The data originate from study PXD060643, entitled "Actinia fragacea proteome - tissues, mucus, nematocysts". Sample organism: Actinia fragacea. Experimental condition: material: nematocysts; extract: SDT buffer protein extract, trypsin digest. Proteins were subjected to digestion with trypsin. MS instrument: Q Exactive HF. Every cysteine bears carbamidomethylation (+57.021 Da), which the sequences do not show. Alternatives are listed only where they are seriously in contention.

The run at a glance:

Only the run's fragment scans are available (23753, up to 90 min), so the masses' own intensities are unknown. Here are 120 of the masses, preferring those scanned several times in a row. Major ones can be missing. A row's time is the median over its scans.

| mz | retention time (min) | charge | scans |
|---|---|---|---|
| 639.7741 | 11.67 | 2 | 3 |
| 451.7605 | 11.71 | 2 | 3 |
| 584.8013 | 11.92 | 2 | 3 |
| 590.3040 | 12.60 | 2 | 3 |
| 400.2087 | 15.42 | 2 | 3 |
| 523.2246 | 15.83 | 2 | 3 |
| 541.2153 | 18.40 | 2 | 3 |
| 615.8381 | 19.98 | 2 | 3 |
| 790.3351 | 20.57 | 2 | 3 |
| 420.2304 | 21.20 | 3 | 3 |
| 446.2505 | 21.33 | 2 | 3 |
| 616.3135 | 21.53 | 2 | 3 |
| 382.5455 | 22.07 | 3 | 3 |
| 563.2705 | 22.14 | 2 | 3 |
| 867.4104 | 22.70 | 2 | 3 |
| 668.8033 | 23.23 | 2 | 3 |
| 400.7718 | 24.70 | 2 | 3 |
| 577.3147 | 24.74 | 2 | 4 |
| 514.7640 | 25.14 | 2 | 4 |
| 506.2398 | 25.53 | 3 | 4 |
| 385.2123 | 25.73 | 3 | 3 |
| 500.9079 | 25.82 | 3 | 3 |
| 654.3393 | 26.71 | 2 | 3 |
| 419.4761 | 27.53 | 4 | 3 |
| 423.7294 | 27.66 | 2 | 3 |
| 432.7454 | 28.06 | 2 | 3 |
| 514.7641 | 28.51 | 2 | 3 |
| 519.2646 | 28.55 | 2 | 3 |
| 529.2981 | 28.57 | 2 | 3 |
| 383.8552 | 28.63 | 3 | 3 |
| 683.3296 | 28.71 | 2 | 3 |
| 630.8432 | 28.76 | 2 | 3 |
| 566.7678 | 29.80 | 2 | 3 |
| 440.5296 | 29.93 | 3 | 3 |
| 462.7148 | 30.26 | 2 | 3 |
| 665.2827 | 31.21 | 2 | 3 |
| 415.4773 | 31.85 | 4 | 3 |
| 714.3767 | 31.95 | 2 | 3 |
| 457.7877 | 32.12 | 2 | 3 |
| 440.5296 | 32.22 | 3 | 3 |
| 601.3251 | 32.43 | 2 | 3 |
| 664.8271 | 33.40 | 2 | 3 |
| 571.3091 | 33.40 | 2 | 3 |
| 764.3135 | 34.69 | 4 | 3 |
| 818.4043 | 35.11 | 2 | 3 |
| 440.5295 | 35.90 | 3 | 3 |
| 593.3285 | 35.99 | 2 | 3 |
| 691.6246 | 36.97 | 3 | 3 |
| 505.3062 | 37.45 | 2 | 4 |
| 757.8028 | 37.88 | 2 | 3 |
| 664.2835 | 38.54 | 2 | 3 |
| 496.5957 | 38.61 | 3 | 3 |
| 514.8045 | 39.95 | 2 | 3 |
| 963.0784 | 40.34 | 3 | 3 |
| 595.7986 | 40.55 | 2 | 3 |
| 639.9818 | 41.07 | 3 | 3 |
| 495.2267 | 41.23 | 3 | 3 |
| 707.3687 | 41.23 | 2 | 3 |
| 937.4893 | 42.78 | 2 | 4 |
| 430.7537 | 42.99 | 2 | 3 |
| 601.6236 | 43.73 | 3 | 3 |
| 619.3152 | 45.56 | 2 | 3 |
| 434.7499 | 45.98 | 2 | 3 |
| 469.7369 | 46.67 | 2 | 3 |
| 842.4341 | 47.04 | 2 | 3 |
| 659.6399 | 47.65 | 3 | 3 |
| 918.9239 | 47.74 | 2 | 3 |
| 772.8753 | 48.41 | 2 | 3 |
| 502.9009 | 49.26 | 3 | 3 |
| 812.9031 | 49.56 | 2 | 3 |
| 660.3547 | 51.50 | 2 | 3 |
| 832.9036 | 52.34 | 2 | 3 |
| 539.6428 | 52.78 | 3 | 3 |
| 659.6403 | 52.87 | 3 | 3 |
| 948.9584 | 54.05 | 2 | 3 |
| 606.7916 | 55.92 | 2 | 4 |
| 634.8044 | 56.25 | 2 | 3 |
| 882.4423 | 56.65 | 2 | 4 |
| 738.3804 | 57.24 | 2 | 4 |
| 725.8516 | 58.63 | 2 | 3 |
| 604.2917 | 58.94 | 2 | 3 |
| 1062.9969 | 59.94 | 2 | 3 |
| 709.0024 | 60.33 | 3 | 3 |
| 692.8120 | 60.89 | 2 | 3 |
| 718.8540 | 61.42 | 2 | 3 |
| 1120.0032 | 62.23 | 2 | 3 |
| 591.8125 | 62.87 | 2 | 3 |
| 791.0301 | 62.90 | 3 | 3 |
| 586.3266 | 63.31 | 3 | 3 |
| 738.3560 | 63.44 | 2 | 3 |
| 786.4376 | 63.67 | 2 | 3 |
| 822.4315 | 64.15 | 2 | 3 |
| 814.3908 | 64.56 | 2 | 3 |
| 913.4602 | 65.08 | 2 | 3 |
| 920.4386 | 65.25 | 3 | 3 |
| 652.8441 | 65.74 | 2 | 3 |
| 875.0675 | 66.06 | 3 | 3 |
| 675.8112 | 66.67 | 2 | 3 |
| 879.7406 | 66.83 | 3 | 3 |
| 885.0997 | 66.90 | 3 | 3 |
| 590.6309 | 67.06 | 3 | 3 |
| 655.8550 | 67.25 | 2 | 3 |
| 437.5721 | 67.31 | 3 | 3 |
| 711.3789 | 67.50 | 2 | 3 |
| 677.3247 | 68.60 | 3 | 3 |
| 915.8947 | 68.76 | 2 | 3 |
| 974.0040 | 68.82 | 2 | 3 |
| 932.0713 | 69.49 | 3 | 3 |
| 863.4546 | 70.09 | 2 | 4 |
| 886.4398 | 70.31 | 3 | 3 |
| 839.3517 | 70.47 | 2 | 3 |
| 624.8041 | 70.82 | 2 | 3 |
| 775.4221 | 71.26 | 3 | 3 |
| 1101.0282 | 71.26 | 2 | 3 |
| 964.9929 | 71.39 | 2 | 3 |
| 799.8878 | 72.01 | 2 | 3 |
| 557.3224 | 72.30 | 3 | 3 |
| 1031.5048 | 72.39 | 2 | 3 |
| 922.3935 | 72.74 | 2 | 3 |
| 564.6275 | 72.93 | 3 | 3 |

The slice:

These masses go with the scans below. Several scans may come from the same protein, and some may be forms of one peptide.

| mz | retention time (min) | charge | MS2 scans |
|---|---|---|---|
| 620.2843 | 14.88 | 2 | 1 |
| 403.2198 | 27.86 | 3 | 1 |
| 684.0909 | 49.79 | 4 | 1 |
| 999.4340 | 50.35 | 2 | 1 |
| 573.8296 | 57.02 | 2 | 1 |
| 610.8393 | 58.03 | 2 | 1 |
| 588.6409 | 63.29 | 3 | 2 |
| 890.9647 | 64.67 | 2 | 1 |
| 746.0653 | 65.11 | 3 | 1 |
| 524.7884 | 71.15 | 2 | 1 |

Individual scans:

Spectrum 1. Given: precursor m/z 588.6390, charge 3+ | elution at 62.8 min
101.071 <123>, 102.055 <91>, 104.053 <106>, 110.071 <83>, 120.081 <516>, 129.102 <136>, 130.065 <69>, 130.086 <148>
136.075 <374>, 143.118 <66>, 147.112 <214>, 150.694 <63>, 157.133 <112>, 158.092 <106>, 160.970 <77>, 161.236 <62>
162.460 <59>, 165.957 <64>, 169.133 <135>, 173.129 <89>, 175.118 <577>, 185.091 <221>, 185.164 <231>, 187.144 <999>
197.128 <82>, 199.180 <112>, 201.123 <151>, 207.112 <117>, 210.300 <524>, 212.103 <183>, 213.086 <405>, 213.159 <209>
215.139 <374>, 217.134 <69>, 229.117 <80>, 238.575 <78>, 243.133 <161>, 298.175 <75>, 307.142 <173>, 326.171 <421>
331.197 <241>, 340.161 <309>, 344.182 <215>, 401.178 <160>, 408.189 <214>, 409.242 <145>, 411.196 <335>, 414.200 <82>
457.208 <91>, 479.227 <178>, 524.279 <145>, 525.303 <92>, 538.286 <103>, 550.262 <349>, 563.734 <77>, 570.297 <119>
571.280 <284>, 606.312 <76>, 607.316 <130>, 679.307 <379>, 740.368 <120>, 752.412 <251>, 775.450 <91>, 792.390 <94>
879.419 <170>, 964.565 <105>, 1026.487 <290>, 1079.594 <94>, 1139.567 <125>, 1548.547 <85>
Possible sequences:
* TIPNQAIFSIEAATCK [0.99]
From: Aspartate--tRNA ligase, cytoplasmic (LOC116299569, A0A6P8IAA1, Actinia tenebrosa)
Interpreted peaks: 101.071 Q immonium; 102.055 E immonium; 120.081 F immonium; 129.102 y1-H2O; 130.086 y1-NH3; 147.112 y1; 187.144 a2; 197.128 b2-H2O; 215.139 b2; 307.142 y2; 340.161 y6^2; 408.189 y3; 411.196 int PNQA; 479.227 y4; 524.279 int PNQAI; 550.262 y5; 570.297 y10^2; 607.316 b6-H2O; 679.307 y6; 792.390 y7; 879.419 y8; 1026.487 y9; 1139.567 y10

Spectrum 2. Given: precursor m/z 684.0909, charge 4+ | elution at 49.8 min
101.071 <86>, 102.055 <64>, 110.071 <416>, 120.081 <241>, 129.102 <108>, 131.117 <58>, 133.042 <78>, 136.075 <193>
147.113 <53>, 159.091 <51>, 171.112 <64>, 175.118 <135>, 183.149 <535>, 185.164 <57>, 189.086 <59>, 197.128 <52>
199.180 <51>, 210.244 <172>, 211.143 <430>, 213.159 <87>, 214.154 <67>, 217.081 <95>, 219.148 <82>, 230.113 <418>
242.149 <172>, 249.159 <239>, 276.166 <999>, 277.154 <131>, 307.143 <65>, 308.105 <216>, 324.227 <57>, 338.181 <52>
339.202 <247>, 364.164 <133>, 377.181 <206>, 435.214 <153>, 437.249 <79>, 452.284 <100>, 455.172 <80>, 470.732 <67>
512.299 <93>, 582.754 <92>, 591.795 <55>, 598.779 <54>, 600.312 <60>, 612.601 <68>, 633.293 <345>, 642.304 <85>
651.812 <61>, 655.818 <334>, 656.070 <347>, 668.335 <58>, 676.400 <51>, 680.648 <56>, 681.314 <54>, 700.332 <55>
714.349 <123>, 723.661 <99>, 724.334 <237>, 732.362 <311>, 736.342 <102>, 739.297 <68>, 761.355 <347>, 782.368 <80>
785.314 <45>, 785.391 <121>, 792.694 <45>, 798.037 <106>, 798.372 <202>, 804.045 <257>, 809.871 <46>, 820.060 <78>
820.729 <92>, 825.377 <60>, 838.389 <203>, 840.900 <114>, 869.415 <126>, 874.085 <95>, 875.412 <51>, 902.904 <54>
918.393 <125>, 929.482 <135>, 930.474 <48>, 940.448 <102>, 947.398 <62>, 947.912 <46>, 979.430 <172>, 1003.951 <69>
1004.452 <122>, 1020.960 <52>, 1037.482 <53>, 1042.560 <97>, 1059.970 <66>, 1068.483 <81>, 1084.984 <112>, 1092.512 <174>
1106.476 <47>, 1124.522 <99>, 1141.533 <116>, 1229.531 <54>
Possible sequences:
* LPLQIEDASRPDTDELAHVNQDTR [0.99]
From: Aspartate--tRNA ligase, cytoplasmic (LOC116299569, A0A6P8IAA1, Actinia tenebrosa)
Interpreted peaks: 101.071 Q immonium; 102.055 E immonium; 110.071 H immonium; 175.118 y1; 183.149 a2; 189.086 int DT-CO; 211.143 b2; 214.154 int LQ-CO; 217.081 int DT; 242.149 int LQ; 276.166 y2; 324.227 b3; 339.202 int PLQ; 435.214 y7^2; 452.284 b4; 470.732 y8^2; 591.795 y10^2; 633.293 y5; 642.304 y17^3; 655.818 y23^4; 656.070 y23^4+i; 676.400 b6-H2O; 680.648 y18^3; 714.349 y6-H2O; 723.661 y19^3; 732.362 y6; 761.355 y20^3; 804.045 y21^3; 820.060 b22^3; 840.900 b15^2; 869.415 y7; 874.085 y23^3; 875.412 y15-NH3^2; 940.448 y8; 1084.984 y19^2; 1141.533 y20^2

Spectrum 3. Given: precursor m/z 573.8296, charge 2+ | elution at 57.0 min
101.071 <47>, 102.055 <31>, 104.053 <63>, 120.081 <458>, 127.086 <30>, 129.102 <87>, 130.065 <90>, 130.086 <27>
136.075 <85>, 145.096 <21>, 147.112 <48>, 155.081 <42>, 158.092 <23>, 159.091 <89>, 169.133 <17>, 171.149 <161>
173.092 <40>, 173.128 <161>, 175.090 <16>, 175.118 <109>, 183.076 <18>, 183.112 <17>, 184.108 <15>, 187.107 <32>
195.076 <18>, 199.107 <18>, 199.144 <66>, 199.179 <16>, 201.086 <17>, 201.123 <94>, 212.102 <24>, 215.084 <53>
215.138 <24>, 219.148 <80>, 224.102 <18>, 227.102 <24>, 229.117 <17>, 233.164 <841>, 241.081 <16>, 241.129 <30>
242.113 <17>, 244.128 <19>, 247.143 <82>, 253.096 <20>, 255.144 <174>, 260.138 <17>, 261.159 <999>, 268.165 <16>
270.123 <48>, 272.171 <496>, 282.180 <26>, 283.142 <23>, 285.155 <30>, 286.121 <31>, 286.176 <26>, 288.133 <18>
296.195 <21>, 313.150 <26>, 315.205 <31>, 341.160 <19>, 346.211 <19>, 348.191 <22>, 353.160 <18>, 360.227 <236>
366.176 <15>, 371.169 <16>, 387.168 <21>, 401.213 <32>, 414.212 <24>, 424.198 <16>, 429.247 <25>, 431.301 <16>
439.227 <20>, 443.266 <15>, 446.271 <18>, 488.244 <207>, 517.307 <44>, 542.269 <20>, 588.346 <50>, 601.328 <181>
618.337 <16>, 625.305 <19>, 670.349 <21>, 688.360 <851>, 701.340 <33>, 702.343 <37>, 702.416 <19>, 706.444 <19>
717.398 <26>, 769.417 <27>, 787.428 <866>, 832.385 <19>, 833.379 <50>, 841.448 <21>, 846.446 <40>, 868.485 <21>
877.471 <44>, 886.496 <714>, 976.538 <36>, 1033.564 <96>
Possible sequences:
* LFVVSLSEPR [0.99]
From: Aspartate--tRNA ligase, cytoplasmic (LOC116299569, A0A6P8IAA1, Actinia tenebrosa)
Interpreted peaks: 102.055 E immonium; 120.081 F immonium; 158.092 y1-NH3; 171.149 int VV-CO; 175.118 y1; 187.107 int VS; 199.107 int EP-CO; 199.144 int VV; 219.148 int FV-CO; 227.102 int EP; 233.164 a2; 247.143 int FV; 255.144 y2-NH3; 261.159 b2; 268.165 int VVS-H2O; 272.171 y2; 286.176 int VVS; 346.211 int FVV; 360.227 b3; 401.213 y3; 488.244 y4; 601.328 y5; 670.349 y6-H2O; 688.360 y6; 769.417 y7-H2O; 787.428 y7; 868.485 y8-H2O; 886.496 y8; 1033.564 y9
Probably mixed in: TVAGGAWVVSTTAAATVR, charge 3, m/z 573.31; its peaks: 201.123 b2; 446.271 y4; 517.307 y5; 588.346 y6; 841.448 b9; 877.471 y9; 976.538 y10

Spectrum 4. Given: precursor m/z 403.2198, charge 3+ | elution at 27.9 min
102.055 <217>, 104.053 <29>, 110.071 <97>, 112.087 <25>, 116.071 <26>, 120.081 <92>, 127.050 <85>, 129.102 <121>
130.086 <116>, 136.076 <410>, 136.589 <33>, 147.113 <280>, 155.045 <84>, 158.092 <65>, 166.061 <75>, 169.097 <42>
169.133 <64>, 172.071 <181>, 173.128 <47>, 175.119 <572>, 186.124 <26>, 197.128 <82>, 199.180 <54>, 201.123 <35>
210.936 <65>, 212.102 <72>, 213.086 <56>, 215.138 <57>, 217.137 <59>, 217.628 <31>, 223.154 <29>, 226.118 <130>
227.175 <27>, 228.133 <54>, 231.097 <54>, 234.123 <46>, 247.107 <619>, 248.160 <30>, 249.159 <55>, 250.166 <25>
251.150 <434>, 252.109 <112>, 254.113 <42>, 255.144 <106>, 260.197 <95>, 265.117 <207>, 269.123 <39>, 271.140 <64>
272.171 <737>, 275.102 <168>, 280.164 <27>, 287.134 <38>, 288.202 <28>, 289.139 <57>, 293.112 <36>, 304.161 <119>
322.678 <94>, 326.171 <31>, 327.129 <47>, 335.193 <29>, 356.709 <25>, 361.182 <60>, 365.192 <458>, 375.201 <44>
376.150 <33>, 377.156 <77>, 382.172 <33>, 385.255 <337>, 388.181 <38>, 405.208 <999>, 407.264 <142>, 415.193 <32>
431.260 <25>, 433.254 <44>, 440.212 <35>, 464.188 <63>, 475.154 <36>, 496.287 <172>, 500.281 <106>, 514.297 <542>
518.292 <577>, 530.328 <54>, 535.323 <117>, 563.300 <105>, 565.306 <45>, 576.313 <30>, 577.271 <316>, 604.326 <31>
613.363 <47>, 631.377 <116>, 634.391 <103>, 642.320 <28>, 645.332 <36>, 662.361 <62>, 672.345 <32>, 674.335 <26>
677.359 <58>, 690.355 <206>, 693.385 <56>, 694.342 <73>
Possible sequences:
* IHNPDLLTER [0.99]
From: Aspartate--tRNA ligase, cytoplasmic (LOC116299569, A0A6P8IAA1, Actinia tenebrosa)
Interpreted peaks: 102.055 E immonium; 110.071 H immonium; 112.087 R-NH3 immonium; 158.092 y1-NH3; 175.119 y1; 223.154 a2; 251.150 b2; 287.134 y2-NH3; 289.139 b5^2; 304.161 y2; 326.171 int PDL; 327.129 int NPD; 365.192 b3; 388.181 y3-NH3; 405.208 y3; 440.212 int NPDL; 464.188 int HNPD; 500.281 y4-H2O; 518.292 y4; 577.271 b5; 604.326 parent^2; 613.363 y5-H2O; 631.377 y5; 662.361 a6; 672.345 b6-H2O; 690.355 b6

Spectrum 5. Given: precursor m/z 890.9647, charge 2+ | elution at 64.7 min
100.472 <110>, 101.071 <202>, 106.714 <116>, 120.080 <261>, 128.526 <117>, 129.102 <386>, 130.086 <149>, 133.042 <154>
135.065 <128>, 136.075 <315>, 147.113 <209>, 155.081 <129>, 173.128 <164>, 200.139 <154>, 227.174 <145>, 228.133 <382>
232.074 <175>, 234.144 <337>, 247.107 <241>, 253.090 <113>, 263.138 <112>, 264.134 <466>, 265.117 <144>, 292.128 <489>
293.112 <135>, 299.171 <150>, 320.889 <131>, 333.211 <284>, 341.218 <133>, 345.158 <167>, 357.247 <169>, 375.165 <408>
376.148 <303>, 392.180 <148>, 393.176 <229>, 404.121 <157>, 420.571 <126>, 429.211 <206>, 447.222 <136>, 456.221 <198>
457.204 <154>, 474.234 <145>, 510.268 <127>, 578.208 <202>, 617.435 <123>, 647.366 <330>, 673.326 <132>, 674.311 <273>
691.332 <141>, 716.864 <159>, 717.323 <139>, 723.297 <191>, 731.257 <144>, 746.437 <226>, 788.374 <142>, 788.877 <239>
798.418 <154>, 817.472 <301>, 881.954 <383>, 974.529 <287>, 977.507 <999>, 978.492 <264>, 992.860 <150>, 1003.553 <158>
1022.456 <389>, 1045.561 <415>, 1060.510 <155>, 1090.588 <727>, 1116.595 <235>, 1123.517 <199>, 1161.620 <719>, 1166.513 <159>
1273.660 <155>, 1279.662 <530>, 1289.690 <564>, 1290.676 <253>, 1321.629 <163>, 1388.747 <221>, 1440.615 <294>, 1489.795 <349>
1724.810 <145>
Possible sequences:
* QYTVQAICAVSNIVSK [0.99]
From: Aspartate--tRNA ligase, cytoplasmic (LOC116299569, A0A6P8IAA1, Actinia tenebrosa)
Interpreted peaks: 101.071 a1; 129.102 y1-H2O; 130.086 y1-NH3; 133.042 C(cam) immonium; 136.075 Y immonium; 147.113 y1; 200.139 int VQ-CO; 228.133 int VQ; 232.074 int CA; 234.144 y2; 247.107 int YT-H2O; 264.134 a2; 265.117 int YT; 292.128 b2; 299.171 int VQA; 333.211 y3; 345.158 int AIC; 375.165 b3-H2O; 376.148 b3-NH3; 393.176 b3; 474.234 b4-H2O; 647.366 y6; 673.326 b6-H2O; 674.311 b6-NH3; 691.332 b6; 746.437 y7; 817.472 y8; 881.954 parent-H2O^2; 977.507 y9; 1090.588 y10; 1161.620 y11; 1289.690 y12; 1388.747 y13; 1489.795 y14

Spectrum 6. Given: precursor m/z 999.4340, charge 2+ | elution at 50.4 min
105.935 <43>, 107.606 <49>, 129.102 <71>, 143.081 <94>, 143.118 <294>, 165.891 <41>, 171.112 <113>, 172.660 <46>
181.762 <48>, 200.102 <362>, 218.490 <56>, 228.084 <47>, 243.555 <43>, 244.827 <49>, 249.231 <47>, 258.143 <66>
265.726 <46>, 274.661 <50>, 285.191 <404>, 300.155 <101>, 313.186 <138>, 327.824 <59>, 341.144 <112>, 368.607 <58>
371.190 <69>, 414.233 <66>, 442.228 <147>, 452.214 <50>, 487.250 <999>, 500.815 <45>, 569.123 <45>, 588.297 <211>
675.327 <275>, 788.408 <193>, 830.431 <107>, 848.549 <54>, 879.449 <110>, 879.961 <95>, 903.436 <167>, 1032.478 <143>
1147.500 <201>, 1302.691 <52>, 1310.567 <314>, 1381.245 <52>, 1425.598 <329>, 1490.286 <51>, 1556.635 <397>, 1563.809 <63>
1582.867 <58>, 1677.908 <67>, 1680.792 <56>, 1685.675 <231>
Possible sequences:
* AAGIEMDYDEDLSTPNEK [0.99]
From: Aspartate--tRNA ligase, cytoplasmic (LOC116299569, A0A6P8IAA1, Actinia tenebrosa)
Interpreted peaks: 129.102 y1-H2O; 143.081 b2; 143.118 int GI-CO; 171.112 int GI; 200.102 b3; 258.143 y2-H2O; 285.191 a4; 300.155 int GIE; 313.186 b4; 341.144 int PNE; 371.190 int AGIE; 414.233 a5; 442.228 b5; 487.250 y4; 588.297 y5; 675.327 y6; 788.408 y7; 903.436 y8; 1032.478 y9; 1147.500 y10; 1310.567 y11; 1425.598 y12; 1556.635 y13; 1685.675 y14

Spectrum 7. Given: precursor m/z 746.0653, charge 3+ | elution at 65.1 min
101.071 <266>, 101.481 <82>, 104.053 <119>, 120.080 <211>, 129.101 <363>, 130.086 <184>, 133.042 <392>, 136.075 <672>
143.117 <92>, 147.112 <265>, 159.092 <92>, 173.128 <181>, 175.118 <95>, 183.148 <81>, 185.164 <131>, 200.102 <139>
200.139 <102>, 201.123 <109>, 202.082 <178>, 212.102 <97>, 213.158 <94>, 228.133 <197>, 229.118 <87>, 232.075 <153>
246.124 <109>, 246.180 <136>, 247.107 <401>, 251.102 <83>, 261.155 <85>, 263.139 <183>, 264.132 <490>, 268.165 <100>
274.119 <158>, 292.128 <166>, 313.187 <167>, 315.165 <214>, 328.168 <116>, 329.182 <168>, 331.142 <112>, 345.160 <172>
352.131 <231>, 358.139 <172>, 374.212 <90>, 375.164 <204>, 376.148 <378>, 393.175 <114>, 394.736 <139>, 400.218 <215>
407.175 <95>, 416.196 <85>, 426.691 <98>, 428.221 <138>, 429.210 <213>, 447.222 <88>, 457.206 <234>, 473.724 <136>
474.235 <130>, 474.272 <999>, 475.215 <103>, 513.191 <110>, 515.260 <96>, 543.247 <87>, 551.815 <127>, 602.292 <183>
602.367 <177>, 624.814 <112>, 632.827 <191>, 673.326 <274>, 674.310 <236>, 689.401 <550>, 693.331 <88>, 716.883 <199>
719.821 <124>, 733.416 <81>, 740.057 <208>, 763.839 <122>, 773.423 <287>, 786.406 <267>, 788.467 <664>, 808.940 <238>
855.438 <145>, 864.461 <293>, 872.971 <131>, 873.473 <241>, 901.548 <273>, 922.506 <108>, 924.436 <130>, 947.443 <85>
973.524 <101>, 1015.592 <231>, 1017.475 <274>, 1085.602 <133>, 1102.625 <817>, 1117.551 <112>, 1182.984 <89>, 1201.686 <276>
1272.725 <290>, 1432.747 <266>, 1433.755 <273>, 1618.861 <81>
Against scan 5, this peptide measures about 455.26 Da heavier. Shared peaks include scan 5's b2, b3 and y1. Shifted by that mass: scan 5's y2 to 689.401 (y6 here), y3 to 788.467 (y7 here), y6 to 1102.625 (y10 here), y7 to 1201.686 (y11 here), y8 to 1272.725 (y12 here).
Possible sequences:
* QYTVQAICAVSNIVSKPMVK [0.99]
From: Aspartate--tRNA ligase, cytoplasmic (LOC116299569, A0A6P8IAA1, Actinia tenebrosa)
Interpreted peaks: 101.071 a1; 104.053 M immonium; 129.101 y1-H2O; 130.086 y1-NH3; 133.042 C(cam) immonium; 136.075 Y immonium; 147.112 y1; 173.128 int TV-CO; 185.164 int IV-CO; 200.102 int QA; 200.139 int VQ-CO; 201.123 int TV; 202.082 int SN; 213.158 int IV; 228.133 int VQ; 232.075 int CA; 246.180 y2; 264.132 a2; 274.119 b2-H2O; 292.128 b2; 313.187 int QAI; 315.165 int SNI; 328.168 int PMV; 329.182 int TVQ; 331.142 int CAV; 345.160 int AIC; 375.164 b3-H2O; 376.148 b3-NH3; 393.175 b3; 394.736 y7^2; 400.218 int TVQA; 416.196 int AICA; 474.235 b4-H2O; 474.272 y4; 475.215 b4-NH3; 551.815 y10^2; 602.292 b5-H2O; 602.367 y5; 673.326 b6-H2O; 674.310 b6-NH3; 689.401 y6; 716.883 y13^2; 740.057 parent-H2O^3; 773.423 y14^2; 786.406 b7-H2O; 788.467 y7; 808.940 y15^2; 864.461 y16-NH3^2; 872.971 y16^2; 873.473 y16^2+i; 901.548 y8; 922.506 y17^2; 1015.592 y9; 1017.475 b9-H2O; 1085.602 y10-NH3; 1102.625 y10; 1201.686 y11; 1272.725 y12; 1432.747 y13; 1433.755 y13+i

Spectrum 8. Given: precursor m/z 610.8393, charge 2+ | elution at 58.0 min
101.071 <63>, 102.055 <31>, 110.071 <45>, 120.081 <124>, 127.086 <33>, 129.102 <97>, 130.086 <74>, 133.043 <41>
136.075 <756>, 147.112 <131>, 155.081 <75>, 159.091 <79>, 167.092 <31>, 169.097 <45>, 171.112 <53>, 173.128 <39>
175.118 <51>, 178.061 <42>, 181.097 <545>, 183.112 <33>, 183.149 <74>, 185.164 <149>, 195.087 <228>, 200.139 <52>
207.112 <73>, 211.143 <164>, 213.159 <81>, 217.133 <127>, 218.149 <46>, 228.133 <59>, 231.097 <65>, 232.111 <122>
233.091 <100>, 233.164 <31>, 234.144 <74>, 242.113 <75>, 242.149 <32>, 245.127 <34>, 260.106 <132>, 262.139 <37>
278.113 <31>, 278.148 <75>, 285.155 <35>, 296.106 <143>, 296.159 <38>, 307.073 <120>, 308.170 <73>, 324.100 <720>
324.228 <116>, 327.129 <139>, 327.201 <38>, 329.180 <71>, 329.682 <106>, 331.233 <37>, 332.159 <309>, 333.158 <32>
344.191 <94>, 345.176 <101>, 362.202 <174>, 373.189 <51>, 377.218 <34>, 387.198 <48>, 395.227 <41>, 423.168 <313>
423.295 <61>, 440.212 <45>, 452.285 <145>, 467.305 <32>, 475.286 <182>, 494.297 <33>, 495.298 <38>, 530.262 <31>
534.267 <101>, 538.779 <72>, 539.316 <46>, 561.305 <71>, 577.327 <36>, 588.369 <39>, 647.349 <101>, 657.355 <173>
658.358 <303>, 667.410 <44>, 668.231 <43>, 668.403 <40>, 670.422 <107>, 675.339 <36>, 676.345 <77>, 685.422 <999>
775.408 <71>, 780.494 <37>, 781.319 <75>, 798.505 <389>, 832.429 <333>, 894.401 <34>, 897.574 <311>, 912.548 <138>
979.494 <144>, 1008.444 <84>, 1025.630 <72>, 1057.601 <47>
Possible sequences:
* YCVLPLIQSK [0.99]
From: Aspartate--tRNA ligase, cytoplasmic (LOC116299569, A0A6P8IAA1, Actinia tenebrosa)
Interpreted peaks: 101.071 Q immonium; 129.102 y1-H2O; 130.086 y1-NH3; 133.043 C(cam) immonium; 136.075 Y immonium; 147.112 y1; 234.144 y2; 296.106 a2; 324.100 b2; 324.228 int LPL; 329.180 int IQS; 344.191 y3-H2O; 345.176 y3-NH3; 362.202 y3; 373.189 int CVL; 423.168 b3; 423.295 int VLPL; 452.285 int PLIQ; 475.286 y4; 539.316 int PLIQS; 588.369 y5; 667.410 y6-H2O; 685.422 y6; 780.494 y7-H2O; 798.505 y7; 897.574 y8; 1057.601 y9

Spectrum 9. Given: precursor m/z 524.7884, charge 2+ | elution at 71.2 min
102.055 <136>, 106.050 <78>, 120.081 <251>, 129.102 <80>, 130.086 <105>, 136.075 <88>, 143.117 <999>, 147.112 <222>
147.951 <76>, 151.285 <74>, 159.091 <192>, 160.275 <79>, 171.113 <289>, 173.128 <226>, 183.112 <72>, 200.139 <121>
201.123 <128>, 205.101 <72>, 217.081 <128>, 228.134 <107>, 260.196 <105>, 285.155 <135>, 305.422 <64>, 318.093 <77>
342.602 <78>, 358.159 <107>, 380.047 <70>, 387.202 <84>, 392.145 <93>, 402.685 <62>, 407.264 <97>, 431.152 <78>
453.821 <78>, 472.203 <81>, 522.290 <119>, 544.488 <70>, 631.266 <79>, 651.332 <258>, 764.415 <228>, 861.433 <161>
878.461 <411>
Possible sequences:
* GINLEDFLK [0.99]
From: Protein polybromo-1-like (LOC116298179, A0A6P8IAX4, Actinia tenebrosa)
Interpreted peaks: 102.055 E immonium; 120.081 F immonium; 129.102 y1-H2O; 130.086 y1-NH3; 143.117 a2; 147.112 y1; 171.113 b2; 200.139 int IN-CO; 228.134 int IN; 260.196 y2; 285.155 b3; 358.159 int LED; 392.145 int EDF; 407.264 y3; 472.203 int NLED; 522.290 y4; 651.332 y5; 764.415 y6; 861.433 y7-NH3; 878.461 y7

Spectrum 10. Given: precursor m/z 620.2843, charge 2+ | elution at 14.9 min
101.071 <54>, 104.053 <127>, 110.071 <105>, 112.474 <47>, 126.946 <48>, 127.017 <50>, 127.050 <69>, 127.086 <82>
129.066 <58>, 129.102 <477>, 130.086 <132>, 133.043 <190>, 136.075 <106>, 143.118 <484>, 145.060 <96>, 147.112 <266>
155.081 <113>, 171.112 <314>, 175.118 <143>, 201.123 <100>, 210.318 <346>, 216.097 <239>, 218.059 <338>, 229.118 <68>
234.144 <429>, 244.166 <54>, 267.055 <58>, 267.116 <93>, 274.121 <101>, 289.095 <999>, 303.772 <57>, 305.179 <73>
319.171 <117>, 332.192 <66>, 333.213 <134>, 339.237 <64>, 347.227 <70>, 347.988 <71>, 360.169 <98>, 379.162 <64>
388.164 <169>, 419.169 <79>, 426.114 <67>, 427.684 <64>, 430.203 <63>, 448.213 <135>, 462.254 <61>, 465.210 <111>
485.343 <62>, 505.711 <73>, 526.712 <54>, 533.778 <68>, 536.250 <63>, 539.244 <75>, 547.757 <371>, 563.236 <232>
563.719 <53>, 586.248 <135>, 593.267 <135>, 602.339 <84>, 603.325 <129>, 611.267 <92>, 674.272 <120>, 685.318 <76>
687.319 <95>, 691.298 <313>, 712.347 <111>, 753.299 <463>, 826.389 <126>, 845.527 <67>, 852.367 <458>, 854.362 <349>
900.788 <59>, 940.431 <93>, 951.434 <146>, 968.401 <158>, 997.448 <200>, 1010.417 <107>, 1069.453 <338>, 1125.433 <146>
Possible sequences:
* AVTNYQDESGR [0.99]
From: Protein polybromo-1-like (LOC116298179, A0A6P8IAX4, Actinia tenebrosa)
Interpreted peaks: 101.071 Q immonium; 136.075 Y immonium; 143.118 a2; 171.112 b2; 175.118 y1; 244.166 a3; 319.171 y3; 379.162 int TNY; 419.169 y7-NH3^2; 427.684 y7^2; 430.203 y4-H2O; 448.213 y4; 526.712 y9-NH3^2; 563.236 y5; 674.272 y6-NH3; 691.298 y6; 854.362 y7; 968.401 y8; 1069.453 y9

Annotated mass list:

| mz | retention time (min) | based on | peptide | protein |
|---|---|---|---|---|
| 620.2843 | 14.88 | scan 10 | AVTNYQDESGR | Protein polybromo-1-like (A0A6P8IAX4) |
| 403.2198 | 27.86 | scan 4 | IHNPDLLTER | Aspartate--tRNA ligase, cytoplasmic (A0A6P8IAA1) |
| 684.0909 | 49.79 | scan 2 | LPLQIEDASRPDTDELAHVNQDTR | Aspartate--tRNA ligase, cytoplasmic (A0A6P8IAA1) |
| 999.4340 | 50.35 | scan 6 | AAGIEMDYDEDLSTPNEK | Aspartate--tRNA ligase, cytoplasmic (A0A6P8IAA1) |
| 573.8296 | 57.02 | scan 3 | LFVVSLSEPR | Aspartate--tRNA ligase, cytoplasmic (A0A6P8IAA1) |
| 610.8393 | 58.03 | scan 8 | YCVLPLIQSK | Aspartate--tRNA ligase, cytoplasmic (A0A6P8IAA1) |
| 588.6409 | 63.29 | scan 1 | TIPNQAIFSIEAATCK | Aspartate--tRNA ligase, cytoplasmic (A0A6P8IAA1) |
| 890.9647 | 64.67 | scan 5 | QYTVQAICAVSNIVSK | Aspartate--tRNA ligase, cytoplasmic (A0A6P8IAA1) |
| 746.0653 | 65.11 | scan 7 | QYTVQAICAVSNIVSKPMVK | Aspartate--tRNA ligase, cytoplasmic (A0A6P8IAA1) |
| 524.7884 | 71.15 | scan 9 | GINLEDFLK | Protein polybromo-1-like (A0A6P8IAX4) |

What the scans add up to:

- Scans 1, 2, 3, 4, 5, 6, 7 and 8: 8 peptides of Aspartate--tRNA ligase, cytoplasmic (LOC116299569, A0A6P8IAA1, Actinia tenebrosa). These scans cover residues 107-116, 162-181, 220-253, 263-278, 431-448 and 506-515 of its 575 residues.
- Scans 9 and 10: 2 peptides of Protein polybromo-1-like (LOC116298179, A0A6P8IAX4, Actinia tenebrosa). These scans cover residues 513-521 and 595-605 of its 1867 residues.